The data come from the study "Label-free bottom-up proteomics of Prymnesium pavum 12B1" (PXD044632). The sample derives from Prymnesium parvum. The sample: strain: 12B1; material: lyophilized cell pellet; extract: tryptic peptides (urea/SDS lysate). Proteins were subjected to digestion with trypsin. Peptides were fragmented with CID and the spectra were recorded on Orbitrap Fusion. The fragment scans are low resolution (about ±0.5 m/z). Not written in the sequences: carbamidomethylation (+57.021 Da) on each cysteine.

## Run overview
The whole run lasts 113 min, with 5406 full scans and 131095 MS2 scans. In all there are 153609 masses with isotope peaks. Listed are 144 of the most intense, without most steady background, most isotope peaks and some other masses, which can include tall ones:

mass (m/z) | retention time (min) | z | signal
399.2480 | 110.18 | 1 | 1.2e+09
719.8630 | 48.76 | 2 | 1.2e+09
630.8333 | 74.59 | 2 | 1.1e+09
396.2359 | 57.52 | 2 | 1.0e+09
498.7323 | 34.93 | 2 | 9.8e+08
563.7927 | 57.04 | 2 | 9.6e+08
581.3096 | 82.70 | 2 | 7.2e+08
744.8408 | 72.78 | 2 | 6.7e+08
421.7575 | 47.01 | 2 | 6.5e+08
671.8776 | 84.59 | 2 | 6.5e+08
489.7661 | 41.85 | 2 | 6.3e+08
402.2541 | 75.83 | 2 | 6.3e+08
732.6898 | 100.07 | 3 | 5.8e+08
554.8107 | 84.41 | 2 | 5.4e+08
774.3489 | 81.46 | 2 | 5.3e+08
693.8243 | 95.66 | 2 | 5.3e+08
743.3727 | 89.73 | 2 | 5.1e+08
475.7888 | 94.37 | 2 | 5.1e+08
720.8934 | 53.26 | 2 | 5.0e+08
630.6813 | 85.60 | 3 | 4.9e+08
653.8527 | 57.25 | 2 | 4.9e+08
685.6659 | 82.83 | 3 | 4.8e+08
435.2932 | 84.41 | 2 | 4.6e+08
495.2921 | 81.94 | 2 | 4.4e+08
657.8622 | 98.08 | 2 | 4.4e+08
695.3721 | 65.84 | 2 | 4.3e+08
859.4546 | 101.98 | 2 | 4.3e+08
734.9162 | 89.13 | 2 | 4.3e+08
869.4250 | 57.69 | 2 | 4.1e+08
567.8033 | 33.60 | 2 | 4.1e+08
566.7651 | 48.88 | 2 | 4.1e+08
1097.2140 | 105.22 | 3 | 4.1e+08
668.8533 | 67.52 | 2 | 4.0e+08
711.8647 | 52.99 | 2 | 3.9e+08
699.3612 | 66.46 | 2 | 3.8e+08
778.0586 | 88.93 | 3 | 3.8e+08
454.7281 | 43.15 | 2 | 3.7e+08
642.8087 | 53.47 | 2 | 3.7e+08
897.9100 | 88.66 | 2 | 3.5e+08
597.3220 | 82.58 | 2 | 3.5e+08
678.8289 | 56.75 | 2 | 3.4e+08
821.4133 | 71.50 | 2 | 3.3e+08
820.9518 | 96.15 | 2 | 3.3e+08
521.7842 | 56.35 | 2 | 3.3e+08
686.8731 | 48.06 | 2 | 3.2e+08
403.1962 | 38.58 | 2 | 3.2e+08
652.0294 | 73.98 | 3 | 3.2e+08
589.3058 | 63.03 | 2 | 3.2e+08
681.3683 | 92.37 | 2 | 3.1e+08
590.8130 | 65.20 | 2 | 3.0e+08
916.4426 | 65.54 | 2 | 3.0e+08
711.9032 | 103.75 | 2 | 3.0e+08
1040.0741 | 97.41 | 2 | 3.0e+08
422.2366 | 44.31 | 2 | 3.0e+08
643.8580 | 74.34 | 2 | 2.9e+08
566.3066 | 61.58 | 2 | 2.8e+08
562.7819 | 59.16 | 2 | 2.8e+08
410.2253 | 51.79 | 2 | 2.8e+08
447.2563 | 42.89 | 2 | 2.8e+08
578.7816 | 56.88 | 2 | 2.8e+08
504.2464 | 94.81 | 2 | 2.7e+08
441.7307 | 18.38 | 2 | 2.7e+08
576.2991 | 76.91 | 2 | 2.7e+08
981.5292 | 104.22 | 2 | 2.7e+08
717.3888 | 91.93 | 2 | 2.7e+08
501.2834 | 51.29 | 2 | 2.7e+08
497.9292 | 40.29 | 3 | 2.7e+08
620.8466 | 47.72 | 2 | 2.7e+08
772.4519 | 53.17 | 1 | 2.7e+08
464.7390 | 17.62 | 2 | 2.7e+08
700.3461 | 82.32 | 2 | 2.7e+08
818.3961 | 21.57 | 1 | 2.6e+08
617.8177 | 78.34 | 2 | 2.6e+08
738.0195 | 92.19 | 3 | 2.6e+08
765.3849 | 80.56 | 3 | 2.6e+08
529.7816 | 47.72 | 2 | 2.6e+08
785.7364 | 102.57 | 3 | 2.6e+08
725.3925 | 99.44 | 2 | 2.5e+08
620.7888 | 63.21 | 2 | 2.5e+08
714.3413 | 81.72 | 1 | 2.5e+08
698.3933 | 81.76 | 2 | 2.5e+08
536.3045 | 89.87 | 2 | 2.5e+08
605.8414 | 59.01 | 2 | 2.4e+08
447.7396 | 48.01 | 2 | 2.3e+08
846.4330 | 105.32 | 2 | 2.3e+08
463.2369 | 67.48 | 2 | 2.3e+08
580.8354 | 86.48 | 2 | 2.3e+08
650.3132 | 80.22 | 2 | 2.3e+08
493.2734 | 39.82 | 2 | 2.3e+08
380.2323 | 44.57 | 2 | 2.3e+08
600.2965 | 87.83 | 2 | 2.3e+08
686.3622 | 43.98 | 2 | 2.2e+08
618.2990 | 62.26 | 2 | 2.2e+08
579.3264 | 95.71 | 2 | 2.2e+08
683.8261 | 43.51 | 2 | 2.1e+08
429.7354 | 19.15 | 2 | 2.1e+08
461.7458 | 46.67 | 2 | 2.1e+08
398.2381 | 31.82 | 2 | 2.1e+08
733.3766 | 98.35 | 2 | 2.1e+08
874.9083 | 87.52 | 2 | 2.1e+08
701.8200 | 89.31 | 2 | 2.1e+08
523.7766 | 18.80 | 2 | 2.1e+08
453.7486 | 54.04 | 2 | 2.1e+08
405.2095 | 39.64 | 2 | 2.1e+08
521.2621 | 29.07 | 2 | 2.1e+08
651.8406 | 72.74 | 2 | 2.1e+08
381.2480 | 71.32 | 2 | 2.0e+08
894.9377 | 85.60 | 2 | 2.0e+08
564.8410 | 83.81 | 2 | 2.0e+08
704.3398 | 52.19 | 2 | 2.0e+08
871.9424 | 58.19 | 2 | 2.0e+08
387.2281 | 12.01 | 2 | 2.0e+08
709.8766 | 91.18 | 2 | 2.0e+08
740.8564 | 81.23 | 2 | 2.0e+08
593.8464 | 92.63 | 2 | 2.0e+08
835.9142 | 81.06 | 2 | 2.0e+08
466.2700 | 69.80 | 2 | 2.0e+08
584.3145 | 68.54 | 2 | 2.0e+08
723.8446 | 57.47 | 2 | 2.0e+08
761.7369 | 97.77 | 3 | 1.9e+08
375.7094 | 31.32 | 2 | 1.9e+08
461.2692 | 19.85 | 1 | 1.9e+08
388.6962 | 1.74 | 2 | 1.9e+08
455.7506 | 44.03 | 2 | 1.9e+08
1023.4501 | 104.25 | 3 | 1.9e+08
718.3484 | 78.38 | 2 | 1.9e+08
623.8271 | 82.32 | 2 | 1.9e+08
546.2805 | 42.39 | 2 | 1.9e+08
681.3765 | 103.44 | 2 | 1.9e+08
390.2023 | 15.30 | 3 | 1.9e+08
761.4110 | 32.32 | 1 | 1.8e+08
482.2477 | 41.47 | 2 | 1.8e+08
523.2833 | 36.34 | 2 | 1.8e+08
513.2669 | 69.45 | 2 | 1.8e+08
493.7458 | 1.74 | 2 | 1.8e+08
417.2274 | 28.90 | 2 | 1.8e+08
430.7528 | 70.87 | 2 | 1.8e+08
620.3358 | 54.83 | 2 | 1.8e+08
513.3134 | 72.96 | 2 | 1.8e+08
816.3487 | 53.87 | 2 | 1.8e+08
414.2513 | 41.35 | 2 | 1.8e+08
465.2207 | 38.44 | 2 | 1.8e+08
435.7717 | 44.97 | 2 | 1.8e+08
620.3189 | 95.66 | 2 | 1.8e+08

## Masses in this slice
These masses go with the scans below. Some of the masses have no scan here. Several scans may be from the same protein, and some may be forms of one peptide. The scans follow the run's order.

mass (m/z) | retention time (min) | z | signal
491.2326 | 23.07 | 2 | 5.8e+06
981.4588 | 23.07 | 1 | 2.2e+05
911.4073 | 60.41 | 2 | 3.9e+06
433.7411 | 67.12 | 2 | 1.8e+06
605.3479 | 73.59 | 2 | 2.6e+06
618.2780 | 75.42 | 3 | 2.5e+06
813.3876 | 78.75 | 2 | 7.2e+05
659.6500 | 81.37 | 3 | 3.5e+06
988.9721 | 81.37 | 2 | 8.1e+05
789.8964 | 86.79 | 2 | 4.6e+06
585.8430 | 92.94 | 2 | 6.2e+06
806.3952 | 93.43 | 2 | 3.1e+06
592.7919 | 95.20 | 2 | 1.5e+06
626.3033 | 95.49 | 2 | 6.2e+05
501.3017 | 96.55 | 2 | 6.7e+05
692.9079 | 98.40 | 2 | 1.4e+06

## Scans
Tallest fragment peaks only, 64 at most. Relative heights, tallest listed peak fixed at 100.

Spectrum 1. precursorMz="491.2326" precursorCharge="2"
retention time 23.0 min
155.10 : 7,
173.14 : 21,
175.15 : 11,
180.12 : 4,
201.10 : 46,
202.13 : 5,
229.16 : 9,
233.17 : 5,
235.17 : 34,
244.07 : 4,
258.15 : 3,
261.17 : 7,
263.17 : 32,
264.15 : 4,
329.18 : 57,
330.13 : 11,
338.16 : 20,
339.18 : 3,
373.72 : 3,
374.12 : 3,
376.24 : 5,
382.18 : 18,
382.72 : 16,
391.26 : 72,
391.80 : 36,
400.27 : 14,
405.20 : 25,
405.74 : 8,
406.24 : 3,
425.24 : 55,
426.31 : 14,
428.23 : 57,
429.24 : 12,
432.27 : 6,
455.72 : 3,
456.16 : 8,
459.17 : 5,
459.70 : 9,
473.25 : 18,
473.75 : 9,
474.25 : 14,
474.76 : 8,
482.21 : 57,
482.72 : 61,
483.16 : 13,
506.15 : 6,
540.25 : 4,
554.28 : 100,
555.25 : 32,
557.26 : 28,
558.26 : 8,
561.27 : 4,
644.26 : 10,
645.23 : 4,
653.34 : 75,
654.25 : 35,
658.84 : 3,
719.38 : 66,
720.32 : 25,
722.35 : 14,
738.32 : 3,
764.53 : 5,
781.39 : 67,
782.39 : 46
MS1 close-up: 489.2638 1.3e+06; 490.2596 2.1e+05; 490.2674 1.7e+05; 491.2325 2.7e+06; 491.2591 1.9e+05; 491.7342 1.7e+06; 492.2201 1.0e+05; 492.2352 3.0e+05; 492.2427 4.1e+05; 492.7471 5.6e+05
Plausible peptides:
1. AEQVESYR - 99%
Peaks accounted for:
173.14: a2
175.15: y1
201.10: b2
329.18: b3
338.16: y2
382.18: y6-H2O 2+
391.26: y6 2+
400.27: a4
425.24: y3
426.31: y3 13C
428.23: b4
429.24: b4 13C
455.72: y7 2+
482.21: p-H2O 2+
540.25: b5-NH3
554.28: y4
555.25: y4 13C
557.26: b5
558.26: b5 13C
644.26: b6
645.23: b6 13C
653.34: y5
654.25: y5 13C
781.39: y6

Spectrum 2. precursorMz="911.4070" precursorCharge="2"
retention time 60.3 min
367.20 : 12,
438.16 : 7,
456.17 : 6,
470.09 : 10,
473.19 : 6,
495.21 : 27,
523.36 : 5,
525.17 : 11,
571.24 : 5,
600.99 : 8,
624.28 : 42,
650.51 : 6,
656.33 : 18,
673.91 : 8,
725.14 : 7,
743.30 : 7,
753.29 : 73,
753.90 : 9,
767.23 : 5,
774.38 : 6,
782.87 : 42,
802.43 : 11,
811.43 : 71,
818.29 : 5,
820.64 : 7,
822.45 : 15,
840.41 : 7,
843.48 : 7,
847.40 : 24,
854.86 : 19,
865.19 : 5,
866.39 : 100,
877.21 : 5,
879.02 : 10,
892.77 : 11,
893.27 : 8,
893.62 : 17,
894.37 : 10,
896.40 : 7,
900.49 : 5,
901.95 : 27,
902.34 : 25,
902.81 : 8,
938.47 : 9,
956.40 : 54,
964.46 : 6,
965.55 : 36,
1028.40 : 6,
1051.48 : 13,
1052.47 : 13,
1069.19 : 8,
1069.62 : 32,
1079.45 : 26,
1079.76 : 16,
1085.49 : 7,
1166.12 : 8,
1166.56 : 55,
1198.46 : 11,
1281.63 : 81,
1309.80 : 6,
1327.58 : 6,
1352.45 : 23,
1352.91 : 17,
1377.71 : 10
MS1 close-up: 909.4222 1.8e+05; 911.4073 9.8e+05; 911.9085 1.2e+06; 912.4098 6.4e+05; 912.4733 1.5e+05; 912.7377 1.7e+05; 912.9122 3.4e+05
Plausible peptides:
1. ISGPDADSNVIEECTSK - 99%
Peaks accounted for:
470.09: b5
495.21: y4
523.36: b6-H2O
624.28: y5
656.33: b7
743.30: b8
753.29: y6
782.87: y14 2+
802.43: y15-H2O 2+
811.43: y15 2+
840.41: b9-NH3
854.86: y16 2+
866.39: y7
902.34: p-H2O 2+
938.47: b10-H2O
956.40: b10
965.55: y8
1051.48: b11-H2O
1069.62: b11
1079.45: y9
1166.56: y10
1198.46: b12
1281.63: y11
1309.80: b13-H2O
1327.58: b13
1352.45: y12

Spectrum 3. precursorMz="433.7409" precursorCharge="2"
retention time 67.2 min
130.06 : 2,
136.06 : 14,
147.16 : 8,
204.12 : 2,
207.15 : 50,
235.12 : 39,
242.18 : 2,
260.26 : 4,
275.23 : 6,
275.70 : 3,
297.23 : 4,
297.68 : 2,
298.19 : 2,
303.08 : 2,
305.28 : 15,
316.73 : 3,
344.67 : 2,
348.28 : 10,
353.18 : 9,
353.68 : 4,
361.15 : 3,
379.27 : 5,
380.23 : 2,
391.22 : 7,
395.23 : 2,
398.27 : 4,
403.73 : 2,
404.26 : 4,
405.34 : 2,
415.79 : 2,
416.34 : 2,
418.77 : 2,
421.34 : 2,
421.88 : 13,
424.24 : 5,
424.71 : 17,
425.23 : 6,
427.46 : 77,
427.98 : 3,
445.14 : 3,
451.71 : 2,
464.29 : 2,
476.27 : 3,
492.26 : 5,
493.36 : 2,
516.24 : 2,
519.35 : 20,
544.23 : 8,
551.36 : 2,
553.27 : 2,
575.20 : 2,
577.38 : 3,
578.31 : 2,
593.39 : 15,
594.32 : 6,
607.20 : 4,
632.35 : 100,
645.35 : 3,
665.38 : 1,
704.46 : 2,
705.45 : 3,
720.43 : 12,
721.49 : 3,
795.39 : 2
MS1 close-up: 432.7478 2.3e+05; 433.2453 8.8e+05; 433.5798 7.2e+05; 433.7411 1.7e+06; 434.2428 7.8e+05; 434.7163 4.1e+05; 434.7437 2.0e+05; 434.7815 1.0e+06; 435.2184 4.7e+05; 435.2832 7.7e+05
Plausible peptides:
1. AYLQMLK - 99%
Peaks accounted for:
136.06: imm. Y
147.16: y1
207.15: a2
235.12: b2
260.26: y2
316.73: y5 2+
348.28: b3
391.22: y3
398.27: y6 2+
424.71: p-H2O 2+
476.27: b4
519.35: y4
632.35: y5
720.43: b6
721.49: b6 13C
795.39: y6

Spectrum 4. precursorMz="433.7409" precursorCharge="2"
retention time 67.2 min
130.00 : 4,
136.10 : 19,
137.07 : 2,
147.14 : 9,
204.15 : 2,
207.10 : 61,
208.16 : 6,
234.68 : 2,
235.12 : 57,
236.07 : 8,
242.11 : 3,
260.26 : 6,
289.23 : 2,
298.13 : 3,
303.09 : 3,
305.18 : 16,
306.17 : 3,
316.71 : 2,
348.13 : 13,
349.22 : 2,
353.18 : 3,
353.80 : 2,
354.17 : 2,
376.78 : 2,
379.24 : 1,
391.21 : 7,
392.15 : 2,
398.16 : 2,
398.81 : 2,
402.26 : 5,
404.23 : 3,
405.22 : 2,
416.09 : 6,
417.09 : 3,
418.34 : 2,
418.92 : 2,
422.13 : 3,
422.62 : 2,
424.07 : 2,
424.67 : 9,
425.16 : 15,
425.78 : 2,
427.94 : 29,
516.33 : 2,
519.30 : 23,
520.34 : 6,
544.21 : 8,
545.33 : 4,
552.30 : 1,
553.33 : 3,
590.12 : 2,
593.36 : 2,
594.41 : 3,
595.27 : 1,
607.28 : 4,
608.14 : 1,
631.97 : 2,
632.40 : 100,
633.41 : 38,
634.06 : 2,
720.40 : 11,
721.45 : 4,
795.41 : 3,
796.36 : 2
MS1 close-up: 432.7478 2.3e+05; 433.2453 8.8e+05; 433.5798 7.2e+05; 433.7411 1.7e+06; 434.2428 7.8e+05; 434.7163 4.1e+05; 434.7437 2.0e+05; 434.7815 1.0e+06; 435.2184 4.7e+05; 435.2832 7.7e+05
The same precursor as scan 3 and at about the same time. Shared peaks include scan 3's b2, b3, b6, y1, y3, y4, y5 and y6.
Plausible peptides:
1. AYLQMLK - 99%
Peaks accounted for:
130.00: y1-NH3
136.10: imm. Y
147.14: y1
207.10: a2
235.12: b2
242.11: y2-H2O
348.13: b3
391.21: y3
392.15: y3 13C
424.67: p-H2O 2+
519.30: y4
520.34: y4 13C
607.28: b5
608.14: b5 13C
632.40: y5
633.41: y5 13C
720.40: b6
721.45: b6 13C
795.41: y6
796.36: y6 13C

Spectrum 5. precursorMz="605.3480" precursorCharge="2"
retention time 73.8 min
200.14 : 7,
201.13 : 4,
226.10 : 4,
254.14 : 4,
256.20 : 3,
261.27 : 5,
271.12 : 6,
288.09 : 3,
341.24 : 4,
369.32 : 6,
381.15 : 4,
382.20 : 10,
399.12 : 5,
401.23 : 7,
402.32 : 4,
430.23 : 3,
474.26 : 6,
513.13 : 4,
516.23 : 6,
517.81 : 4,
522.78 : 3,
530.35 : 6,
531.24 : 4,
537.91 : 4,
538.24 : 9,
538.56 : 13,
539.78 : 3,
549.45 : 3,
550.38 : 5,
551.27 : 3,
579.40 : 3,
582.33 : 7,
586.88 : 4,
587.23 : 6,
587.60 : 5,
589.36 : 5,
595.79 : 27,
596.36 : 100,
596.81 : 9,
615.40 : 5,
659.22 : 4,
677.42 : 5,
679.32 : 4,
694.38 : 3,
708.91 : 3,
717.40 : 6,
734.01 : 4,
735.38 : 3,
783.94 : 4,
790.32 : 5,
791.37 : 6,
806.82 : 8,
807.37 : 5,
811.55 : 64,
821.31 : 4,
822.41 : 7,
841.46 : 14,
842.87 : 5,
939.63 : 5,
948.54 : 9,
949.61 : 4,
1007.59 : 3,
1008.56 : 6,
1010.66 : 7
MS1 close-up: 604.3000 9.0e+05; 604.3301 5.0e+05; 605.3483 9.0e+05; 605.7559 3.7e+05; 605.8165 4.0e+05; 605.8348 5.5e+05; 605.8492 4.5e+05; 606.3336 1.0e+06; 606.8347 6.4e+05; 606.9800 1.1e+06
Plausible peptides:
1. QAAQPVVDLIR - 99%
Peaks accounted for:
200.14: b2
254.14: b3-NH3
288.09: y2
381.15: b4-H2O
382.20: b4-NH3
399.12: b4
401.23: y3
516.23: y4
596.36: p-H2O 2+
615.40: y5
677.42: b7-NH3
694.38: b7
791.37: b8-H2O
811.55: y7
939.63: y8
1010.66: y9

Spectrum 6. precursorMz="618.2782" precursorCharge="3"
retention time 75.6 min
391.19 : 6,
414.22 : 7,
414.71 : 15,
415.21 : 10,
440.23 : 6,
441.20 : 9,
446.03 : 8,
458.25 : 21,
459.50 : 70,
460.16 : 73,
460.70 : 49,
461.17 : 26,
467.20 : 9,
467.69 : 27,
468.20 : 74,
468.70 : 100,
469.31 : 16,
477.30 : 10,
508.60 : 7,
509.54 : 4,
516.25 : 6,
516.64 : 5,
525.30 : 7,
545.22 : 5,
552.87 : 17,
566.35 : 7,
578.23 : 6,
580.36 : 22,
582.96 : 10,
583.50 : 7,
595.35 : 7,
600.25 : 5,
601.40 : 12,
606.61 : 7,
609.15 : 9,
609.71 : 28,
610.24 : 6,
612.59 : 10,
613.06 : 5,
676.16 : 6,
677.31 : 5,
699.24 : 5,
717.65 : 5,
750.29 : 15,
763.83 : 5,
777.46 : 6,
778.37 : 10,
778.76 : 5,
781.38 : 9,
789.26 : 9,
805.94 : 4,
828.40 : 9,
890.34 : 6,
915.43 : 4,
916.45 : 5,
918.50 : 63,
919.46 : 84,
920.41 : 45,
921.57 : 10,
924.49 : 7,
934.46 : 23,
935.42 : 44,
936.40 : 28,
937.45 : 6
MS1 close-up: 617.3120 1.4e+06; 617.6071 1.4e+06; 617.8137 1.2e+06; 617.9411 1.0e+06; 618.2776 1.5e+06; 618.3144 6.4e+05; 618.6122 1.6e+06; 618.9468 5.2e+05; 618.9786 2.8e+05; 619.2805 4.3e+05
Plausible peptides: not identified

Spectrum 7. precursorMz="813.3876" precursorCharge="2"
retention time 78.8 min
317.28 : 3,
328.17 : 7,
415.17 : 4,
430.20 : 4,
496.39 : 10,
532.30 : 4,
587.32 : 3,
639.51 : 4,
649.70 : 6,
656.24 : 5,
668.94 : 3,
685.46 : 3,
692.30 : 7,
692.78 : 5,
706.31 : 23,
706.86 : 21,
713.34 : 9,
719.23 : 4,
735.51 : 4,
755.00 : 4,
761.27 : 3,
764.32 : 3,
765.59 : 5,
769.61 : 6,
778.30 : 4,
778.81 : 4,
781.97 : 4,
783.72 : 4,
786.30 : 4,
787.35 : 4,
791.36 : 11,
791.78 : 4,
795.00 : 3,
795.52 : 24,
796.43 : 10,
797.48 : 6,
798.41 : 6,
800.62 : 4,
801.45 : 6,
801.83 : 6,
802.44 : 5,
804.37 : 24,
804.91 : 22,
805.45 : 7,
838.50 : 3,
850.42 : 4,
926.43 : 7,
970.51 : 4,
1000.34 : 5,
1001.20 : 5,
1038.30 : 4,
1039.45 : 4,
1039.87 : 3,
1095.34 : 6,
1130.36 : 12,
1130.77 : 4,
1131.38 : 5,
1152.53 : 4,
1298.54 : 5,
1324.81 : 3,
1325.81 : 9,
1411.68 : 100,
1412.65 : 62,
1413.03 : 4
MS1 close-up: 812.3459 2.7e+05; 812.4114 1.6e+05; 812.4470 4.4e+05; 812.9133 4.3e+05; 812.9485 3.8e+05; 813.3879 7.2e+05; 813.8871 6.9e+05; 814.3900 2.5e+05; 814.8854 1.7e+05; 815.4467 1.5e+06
Plausible peptides:
1. AFAQDSVHGGCPALPV - 90%
Peaks accounted for:
328.17: y3
496.39: y5
656.24: y6
668.94: y13 2+
706.31: b14 2+
713.34: y7
719.23: b7
804.37: p-H2O 2+
838.50: b8-H2O
970.51: b10
1130.36: b11
1298.54: b13
1411.68: b14
1412.65: b14 13C

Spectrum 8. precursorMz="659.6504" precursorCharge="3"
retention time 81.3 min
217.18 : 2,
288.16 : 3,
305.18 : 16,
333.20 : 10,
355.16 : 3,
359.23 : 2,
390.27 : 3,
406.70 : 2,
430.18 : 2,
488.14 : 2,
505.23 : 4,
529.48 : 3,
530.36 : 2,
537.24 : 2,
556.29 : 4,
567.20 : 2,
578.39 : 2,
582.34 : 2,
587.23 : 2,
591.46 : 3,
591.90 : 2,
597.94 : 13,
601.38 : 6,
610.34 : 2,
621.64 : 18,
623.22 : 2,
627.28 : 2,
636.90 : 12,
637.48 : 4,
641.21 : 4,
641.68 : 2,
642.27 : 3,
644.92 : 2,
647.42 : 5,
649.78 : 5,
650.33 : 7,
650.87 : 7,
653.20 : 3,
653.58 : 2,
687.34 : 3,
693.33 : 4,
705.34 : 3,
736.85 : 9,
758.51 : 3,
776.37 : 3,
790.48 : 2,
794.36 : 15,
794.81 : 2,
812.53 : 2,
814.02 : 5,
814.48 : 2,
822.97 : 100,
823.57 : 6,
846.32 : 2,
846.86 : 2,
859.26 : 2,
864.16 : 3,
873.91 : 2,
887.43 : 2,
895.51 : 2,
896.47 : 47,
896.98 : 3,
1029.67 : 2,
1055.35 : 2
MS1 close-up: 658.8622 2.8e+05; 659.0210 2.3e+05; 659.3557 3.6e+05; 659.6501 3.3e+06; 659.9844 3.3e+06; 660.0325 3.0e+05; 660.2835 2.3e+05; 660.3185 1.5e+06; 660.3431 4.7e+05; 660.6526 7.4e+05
Plausible peptides:
1. GGAFGDSLAGAGGENTFLHAK - 90%
Peaks accounted for:
305.18: a4
333.20: b4
355.16: y3
390.27: b5
505.23: b6
537.24: y10 2+
597.94: y18 3+
601.38: y12 2+
621.64: y19 3+
636.90: y13 2+
687.34: b8-H2O
693.33: y14 2+
705.34: b8
736.85: y15 2+
776.37: b9
794.36: y16 2+
822.97: y17 2+
896.47: y18 2+

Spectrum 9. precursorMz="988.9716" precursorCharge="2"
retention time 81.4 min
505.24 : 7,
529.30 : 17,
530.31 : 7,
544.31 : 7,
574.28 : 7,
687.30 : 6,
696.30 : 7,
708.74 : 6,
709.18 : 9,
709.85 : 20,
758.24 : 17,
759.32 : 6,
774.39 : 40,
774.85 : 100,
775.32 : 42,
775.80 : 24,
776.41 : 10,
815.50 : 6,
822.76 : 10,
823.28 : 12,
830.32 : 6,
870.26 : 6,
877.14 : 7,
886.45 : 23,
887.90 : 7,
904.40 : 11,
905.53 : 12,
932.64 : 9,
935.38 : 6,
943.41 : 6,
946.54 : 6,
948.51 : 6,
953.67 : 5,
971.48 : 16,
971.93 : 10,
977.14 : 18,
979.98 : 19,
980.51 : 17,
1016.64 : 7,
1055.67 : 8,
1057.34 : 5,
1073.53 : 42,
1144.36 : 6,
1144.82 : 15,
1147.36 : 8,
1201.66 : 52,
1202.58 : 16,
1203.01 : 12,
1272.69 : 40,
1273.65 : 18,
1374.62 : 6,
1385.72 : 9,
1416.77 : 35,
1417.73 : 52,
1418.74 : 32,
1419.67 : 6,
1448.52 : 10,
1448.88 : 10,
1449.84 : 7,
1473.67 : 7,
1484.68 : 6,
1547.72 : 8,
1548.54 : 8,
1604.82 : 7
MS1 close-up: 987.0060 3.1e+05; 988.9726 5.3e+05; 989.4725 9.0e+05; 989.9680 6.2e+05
Plausible peptides:
1. GGAFGDSLAGAGGENTFLHAK - 90%
Peaks accounted for:
505.24: b6
574.28: b7-H2O
687.30: b8-H2O
758.24: b9-H2O
759.32: b9-H2O 13C
815.50: b10-H2O
823.28: y17 2+
830.32: y7
886.45: b11-H2O
904.40: b11
943.41: b12-H2O
979.98: p-H2O 2+
1016.64: y9
1055.67: y10-H2O
1073.53: y10
1144.82: y11
1147.36: b14
1201.66: y12
1202.58: y12 13C
1272.69: y13
1273.65: y13 13C
1385.72: y14
1604.82: b18-H2O

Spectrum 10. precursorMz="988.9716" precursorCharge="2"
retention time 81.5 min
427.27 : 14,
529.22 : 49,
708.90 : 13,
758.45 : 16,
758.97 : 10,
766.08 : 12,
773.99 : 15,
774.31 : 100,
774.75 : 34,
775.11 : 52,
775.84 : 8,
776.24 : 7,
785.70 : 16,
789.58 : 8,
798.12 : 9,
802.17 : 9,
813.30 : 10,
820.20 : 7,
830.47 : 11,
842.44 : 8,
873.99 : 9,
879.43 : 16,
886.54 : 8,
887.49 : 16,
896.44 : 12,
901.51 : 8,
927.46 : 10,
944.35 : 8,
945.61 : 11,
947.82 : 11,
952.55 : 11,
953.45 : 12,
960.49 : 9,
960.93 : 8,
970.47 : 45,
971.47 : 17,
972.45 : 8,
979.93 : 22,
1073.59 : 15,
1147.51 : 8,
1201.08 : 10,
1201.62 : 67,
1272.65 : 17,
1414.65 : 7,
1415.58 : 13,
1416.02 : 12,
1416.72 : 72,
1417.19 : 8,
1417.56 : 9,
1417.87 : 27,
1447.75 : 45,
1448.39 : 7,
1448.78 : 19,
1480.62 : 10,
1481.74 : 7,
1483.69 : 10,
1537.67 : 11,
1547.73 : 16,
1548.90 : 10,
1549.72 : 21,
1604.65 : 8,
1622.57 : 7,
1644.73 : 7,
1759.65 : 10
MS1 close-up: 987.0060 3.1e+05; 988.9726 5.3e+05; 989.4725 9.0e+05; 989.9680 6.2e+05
The same precursor as scan 9 and at about the same time. The peaks in common include that scan's b14, y7, y10, y12 and y13.
Plausible peptides:
1. GGAFGDSLAGAGGENTFLHAK - 90%
Peaks accounted for:
758.45: b9-H2O
830.47: y7
886.54: b11-H2O
896.44: y18 2+
960.49: y20 2+
979.93: p-H2O 2+
1073.59: y10
1147.51: b14
1201.62: y12
1272.65: y13
1604.65: b18-H2O
1622.57: b18
1644.73: y17
1759.65: b19

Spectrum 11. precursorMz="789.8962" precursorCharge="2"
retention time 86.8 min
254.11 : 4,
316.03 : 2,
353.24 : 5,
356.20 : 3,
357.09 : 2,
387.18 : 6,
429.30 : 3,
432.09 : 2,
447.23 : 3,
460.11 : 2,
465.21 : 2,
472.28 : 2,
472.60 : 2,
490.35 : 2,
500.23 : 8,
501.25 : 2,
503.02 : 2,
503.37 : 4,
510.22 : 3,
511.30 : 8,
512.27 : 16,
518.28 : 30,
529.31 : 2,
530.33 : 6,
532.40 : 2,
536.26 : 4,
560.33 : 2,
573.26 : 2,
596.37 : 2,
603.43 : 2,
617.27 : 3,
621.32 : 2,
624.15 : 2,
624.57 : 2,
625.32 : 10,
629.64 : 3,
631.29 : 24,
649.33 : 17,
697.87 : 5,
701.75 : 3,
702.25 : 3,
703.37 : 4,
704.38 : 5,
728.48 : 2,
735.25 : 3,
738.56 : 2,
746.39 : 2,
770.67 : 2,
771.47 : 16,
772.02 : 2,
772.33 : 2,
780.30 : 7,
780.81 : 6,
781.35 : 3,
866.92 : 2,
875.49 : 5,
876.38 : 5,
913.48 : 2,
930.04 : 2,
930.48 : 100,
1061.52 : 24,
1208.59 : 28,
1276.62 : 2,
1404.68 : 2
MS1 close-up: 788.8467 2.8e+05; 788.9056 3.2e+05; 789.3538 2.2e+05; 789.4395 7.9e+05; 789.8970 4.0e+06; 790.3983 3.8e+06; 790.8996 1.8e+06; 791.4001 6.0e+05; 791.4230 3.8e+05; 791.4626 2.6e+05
Plausible peptides:
1. ALSVFMPESNSLQR - 99%
Peaks accounted for:
254.11: b3-H2O
353.24: b4-H2O
500.23: b5-H2O
501.25: b5-H2O 13C
503.37: y4
518.28: b5
617.27: y5
621.32: a6
631.29: b6-H2O
649.33: b6
697.87: y12 2+
704.38: y6
746.39: b7
875.49: b8
913.48: y8-NH3
930.48: y8
1061.52: y9
1208.59: y10
1276.62: b12
1404.68: b13

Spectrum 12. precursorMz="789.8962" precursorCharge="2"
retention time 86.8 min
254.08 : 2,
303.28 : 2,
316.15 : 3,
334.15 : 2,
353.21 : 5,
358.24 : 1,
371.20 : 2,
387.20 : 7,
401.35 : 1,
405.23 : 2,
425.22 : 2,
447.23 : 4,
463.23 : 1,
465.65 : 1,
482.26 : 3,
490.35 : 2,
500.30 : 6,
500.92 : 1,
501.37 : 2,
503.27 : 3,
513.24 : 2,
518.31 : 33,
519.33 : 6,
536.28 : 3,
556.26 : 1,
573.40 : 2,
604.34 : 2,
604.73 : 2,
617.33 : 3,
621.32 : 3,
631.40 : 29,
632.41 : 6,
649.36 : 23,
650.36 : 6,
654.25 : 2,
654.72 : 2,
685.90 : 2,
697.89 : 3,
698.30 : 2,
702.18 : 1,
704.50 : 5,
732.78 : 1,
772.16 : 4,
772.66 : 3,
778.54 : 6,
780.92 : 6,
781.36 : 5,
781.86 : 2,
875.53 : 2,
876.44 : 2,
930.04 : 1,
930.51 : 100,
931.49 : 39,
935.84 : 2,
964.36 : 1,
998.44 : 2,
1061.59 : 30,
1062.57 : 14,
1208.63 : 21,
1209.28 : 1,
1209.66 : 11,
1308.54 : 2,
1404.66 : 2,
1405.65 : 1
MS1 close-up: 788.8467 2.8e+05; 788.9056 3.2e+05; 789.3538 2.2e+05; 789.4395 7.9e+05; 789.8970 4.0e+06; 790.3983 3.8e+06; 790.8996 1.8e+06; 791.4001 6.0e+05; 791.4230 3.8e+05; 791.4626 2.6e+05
Same precursor as scan 11 and at about the same time. The peaks in common include scan 11's b8, y4, y5, y6, y8, y9, y10 and y12 2+.
Plausible peptides:
1. ALSVFMPESNSLQR - 99%
Peaks accounted for:
254.08: b3-H2O
353.21: b4-H2O
371.20: b4
490.35: a5
500.30: b5-H2O
503.27: y4
518.31: b5
519.33: b5 13C
617.33: y5
621.32: a6
631.40: b6-H2O
632.41: b6-H2O 13C
649.36: b6
650.36: b6 13C
697.89: y12 2+
704.50: y6
780.92: p-H2O 2+
875.53: b8
930.51: y8
931.49: y8 13C
1061.59: y9
1062.57: y9 13C
1208.63: y10

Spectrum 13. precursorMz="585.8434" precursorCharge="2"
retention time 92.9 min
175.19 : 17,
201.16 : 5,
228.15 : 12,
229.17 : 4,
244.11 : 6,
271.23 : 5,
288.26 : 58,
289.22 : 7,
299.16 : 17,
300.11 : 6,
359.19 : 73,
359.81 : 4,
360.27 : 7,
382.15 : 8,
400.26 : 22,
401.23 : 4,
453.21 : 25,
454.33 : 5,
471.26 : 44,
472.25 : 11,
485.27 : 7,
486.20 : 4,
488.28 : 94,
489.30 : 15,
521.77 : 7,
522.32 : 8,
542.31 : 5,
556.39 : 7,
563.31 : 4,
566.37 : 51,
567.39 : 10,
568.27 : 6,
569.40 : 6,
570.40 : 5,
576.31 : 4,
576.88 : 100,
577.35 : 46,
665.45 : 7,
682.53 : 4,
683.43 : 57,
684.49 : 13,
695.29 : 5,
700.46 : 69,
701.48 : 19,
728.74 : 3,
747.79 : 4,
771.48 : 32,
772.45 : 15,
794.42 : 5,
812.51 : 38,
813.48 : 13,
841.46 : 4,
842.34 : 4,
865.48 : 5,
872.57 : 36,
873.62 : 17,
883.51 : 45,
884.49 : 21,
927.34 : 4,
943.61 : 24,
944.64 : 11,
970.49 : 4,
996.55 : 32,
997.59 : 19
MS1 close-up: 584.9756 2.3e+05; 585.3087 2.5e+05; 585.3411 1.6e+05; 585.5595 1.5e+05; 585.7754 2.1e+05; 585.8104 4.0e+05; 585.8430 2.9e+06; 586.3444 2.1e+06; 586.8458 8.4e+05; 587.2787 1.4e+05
Plausible peptides:
1. GAVATALVEALR - 99%
Peaks accounted for:
175.19: y1
228.15: b3
288.26: y2
299.16: b4
359.19: y3
382.15: b5-H2O
400.26: b5
401.23: b5 13C
453.21: b6-H2O
454.33: b6-H2O 13C
471.26: b6
472.25: b6 13C
488.28: y4
489.30: y4 13C
556.39: a7
566.37: b7-H2O
567.39: b7-H2O 13C
576.88: p-H2O 2+
665.45: b8-H2O
682.53: y6-H2O
683.43: b8
684.49: b8 13C
700.46: y6
701.48: y6 13C
771.48: y7
772.45: y7 13C
794.42: b9-H2O
812.51: b9
813.48: b9 13C
865.48: b10-H2O
872.57: y8
873.62: y8 13C
883.51: b10
884.49: b10 13C
943.61: y9
944.64: y9 13C
996.55: b11
997.59: b11 13C

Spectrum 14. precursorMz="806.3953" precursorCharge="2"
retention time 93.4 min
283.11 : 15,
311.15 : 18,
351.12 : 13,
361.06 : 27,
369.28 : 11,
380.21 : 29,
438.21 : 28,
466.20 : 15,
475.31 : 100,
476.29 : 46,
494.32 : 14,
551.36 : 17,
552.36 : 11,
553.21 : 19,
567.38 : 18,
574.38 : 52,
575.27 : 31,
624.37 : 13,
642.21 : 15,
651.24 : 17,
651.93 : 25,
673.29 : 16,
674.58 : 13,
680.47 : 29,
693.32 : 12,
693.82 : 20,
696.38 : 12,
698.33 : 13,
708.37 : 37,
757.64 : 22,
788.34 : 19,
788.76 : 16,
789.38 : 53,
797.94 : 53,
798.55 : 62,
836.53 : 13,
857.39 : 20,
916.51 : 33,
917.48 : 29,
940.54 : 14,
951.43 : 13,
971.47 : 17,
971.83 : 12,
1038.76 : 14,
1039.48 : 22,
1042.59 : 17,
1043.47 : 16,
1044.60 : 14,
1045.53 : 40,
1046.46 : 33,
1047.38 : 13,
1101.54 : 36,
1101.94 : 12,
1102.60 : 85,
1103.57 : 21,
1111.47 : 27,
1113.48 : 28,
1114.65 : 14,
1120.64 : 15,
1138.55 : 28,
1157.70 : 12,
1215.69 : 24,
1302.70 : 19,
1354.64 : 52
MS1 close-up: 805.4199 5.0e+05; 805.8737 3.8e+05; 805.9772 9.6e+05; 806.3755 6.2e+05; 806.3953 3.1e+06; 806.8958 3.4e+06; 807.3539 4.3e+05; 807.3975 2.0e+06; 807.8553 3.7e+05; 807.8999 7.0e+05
Plausible peptides:
1. FYSLGQQDVVNWR - 99%
Peaks accounted for:
283.11: a2
311.15: b2
380.21: b3-H2O
475.31: y3
551.36: y9 2+
574.38: y4
673.29: y5
696.38: b6
788.34: y6
916.51: y7
1044.60: y8
1101.54: y9
1120.64: b10-NH3

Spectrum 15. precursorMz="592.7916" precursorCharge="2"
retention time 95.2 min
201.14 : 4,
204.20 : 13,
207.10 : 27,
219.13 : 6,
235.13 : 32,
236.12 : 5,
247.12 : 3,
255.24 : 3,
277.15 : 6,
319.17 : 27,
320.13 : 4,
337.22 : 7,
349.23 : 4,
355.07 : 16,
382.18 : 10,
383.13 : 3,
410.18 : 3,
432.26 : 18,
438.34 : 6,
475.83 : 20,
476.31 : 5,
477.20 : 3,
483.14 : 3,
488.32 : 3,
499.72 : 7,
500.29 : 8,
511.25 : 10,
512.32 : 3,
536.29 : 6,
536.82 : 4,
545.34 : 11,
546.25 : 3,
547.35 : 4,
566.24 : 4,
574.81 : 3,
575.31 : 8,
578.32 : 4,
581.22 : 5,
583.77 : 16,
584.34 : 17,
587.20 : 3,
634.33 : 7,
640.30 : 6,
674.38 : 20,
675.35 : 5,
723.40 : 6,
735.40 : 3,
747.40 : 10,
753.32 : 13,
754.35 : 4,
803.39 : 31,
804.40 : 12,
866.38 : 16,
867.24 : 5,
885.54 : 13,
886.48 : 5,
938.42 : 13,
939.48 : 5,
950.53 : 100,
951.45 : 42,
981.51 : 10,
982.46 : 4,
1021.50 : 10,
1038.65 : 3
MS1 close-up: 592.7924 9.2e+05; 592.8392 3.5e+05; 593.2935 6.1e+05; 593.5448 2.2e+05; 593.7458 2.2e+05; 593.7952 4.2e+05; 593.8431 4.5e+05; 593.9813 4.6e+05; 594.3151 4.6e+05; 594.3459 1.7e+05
Plausible peptides:
1. YAFEELIDGK - 99%
Peaks accounted for:
204.20: y2
207.10: a2
235.13: b2
319.17: y3
382.18: b3
383.13: b3 13C
432.26: y4
475.83: y8 2+
483.14: a4
511.25: b4
512.32: b4 13C
545.34: y5
546.25: y5 13C
583.77: p-H2O 2+
640.30: b5
674.38: y6
675.35: y6 13C
735.40: b6-H2O
753.32: b6
754.35: b6 13C
803.39: y7
804.40: y7 13C
866.38: b7
867.24: b7 13C
950.53: y8
951.45: y8 13C
981.51: b8
982.46: b8 13C
1021.50: y9

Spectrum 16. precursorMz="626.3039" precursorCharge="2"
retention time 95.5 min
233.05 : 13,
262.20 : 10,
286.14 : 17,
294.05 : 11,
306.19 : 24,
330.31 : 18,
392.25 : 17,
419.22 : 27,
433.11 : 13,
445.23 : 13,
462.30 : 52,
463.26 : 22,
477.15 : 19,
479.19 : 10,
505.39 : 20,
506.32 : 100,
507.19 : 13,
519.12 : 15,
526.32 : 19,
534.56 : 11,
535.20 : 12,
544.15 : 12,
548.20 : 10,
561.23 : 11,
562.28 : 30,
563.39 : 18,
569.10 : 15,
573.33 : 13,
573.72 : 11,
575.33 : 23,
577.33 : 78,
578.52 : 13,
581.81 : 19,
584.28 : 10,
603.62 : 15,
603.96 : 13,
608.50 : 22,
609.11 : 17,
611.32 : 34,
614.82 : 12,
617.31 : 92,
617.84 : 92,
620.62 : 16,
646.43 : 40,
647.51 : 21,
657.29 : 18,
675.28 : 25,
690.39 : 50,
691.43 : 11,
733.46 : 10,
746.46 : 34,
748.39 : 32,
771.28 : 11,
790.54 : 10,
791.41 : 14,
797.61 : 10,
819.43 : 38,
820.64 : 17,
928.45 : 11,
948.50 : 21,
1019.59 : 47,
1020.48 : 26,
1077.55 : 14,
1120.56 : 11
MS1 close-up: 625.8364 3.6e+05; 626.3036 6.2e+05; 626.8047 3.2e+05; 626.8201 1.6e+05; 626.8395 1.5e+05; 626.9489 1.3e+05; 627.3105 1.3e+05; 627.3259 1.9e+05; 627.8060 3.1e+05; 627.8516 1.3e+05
Plausible peptides:
1. MTAEELASLMR - 99%
Peaks accounted for:
233.05: b2
286.14: b3-H2O
306.19: y2
419.22: y3
433.11: b4
506.32: y4
507.19: y4 13C
544.15: b5-H2O
562.28: b5
577.33: y5
578.52: y5 13C
617.31: p-H2O 2+
657.29: b6-H2O
675.28: b6
690.39: y6
691.43: y6 13C
746.46: b7
819.43: y7
928.45: b9-H2O
948.50: y8
1019.59: y9
1020.48: y9 13C
1077.55: b10
1120.56: y10

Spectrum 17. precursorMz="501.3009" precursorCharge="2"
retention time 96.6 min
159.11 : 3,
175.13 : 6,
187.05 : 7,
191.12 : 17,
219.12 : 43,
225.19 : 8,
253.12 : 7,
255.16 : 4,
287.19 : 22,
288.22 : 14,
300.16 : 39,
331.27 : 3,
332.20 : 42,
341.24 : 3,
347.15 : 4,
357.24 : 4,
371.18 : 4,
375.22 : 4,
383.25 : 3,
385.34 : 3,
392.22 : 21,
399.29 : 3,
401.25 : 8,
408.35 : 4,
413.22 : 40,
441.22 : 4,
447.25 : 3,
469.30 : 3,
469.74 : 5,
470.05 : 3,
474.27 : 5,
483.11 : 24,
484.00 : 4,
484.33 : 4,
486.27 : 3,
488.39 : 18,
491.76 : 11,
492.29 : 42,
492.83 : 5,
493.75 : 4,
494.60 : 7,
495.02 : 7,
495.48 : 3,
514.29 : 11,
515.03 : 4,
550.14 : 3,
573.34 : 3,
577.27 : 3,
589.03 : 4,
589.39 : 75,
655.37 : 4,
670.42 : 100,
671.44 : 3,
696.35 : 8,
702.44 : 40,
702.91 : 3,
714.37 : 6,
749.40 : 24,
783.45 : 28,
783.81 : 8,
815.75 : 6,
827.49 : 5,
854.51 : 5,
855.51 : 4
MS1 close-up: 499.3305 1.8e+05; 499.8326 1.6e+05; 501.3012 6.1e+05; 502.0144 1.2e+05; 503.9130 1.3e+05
Plausible peptides:
1. DALLTSLIR - 99%
Peaks accounted for:
159.11: a2
175.13: y1
187.05: b2
288.22: y2
300.16: b3
383.25: y3-H2O
401.25: y3
413.22: b4
486.27: a5
488.39: y4
492.29: p-H2O 2+
514.29: b5
573.34: a6
589.39: y5
696.35: b7-H2O
702.44: y6
714.37: b7
827.49: b8

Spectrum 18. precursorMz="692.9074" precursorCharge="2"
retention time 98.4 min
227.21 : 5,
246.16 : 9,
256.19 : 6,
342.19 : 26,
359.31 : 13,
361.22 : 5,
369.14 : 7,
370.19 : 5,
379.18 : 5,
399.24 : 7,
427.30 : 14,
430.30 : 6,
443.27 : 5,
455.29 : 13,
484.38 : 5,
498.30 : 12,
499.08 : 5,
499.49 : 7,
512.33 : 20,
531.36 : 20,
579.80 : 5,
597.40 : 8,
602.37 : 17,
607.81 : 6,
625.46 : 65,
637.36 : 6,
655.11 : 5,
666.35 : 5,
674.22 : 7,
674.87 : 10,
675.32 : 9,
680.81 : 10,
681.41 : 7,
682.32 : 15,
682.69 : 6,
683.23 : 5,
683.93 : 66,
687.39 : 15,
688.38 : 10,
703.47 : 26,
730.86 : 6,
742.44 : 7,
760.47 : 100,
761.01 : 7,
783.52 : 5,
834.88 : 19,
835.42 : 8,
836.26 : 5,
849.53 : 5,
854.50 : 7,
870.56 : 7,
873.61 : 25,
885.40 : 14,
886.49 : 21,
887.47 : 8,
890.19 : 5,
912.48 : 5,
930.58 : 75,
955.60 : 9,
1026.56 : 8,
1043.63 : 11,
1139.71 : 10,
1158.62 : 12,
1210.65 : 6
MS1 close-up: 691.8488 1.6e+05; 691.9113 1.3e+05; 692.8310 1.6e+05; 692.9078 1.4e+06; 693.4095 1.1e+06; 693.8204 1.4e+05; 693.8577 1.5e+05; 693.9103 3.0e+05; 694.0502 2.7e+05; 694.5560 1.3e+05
Plausible peptides:
1. LLDIGIGTATALAR - 99%
Peaks accounted for:
227.21: b2
246.16: y2
342.19: b3
359.31: y3
427.30: a4
430.30: y4
455.29: b4
484.38: a5
512.33: b5
531.36: y5
579.80: y12 2+
597.40: a6
602.37: y6
625.46: b6
682.32: b7
683.93: p-H2O 2+
703.47: y7
742.44: y8-H2O
760.47: y8
783.52: b8
854.50: b9
873.61: y9
912.48: y10-H2O
930.58: y10
955.60: b10
1026.56: b11
1043.63: y11
1139.71: b12
1158.62: y12
1210.65: b13

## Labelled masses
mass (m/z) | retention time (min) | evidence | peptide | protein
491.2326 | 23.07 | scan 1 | AEQVESYR | Uncharacterized protein (A0AB34KCC6)
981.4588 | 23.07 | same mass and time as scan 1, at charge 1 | AEQVESYR | Uncharacterized protein (A0AB34KCC6)
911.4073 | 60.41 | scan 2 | ISGPDADSNVIEECTSK | Uncharacterized protein (A0AB34KCC6)
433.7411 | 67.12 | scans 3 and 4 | AYLQMLK | Uncharacterized protein (A0AB34IL46)
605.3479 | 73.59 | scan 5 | QAAQPVVDLIR | Uncharacterized protein (A0AB34IL46)
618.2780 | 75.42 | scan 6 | unknown | -
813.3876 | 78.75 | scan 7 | AFAQDSVHGGCPALPV | Amine oxidase (A0AB34JG07)
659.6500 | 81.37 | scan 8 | GGAFGDSLAGAGGENTFLHAK | Uncharacterized protein (A0AB34KCC6)
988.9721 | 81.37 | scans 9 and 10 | GGAFGDSLAGAGGENTFLHAK | Uncharacterized protein (A0AB34KCC6)
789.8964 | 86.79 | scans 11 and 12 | ALSVFMPESNSLQR | Uncharacterized protein (A0AB34KCC6)
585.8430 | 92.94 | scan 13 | GAVATALVEALR | Uncharacterized protein (A0AB34KCC6)
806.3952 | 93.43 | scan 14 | FYSLGQQDVVNWR | Uncharacterized protein (A0AB34KCC6)
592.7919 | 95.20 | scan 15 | YAFEELIDGK | Amine oxidase (A0AB34JG07)
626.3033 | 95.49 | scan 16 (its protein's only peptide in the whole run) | MTAEELASLMR | Uncharacterized protein (A0AB34K8S4) (rests on one peptide)
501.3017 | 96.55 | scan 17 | DALLTSLIR | Uncharacterized protein (A0AB34IL46)
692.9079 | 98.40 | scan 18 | LLDIGIGTATALAR | Methyltransferase domain-containing protein (A0AB34JIH5)

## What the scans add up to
- Scans 1, 2, 8, 9, 10, 11, 12, 13 and 14: 6 peptides of Uncharacterized protein (AB1Y20_001363, A0AB34KCC6). These scans cover residues 94-110, 128-141, 174-181, 208-241 and 285-296 of its 329 residues.
- Scans 3, 4, 5 and 17: 3 peptides of Uncharacterized protein (AB1Y20_012589, A0AB34IL46). These scans cover residues 91-97, 305-315 and 357-365 of its 510 residues.
- Scans 7 and 15: 2 peptides of Amine oxidase (AB1Y20_022005, A0AB34JG07). These scans cover residues 59-68 and 417-432 of its 432 residues.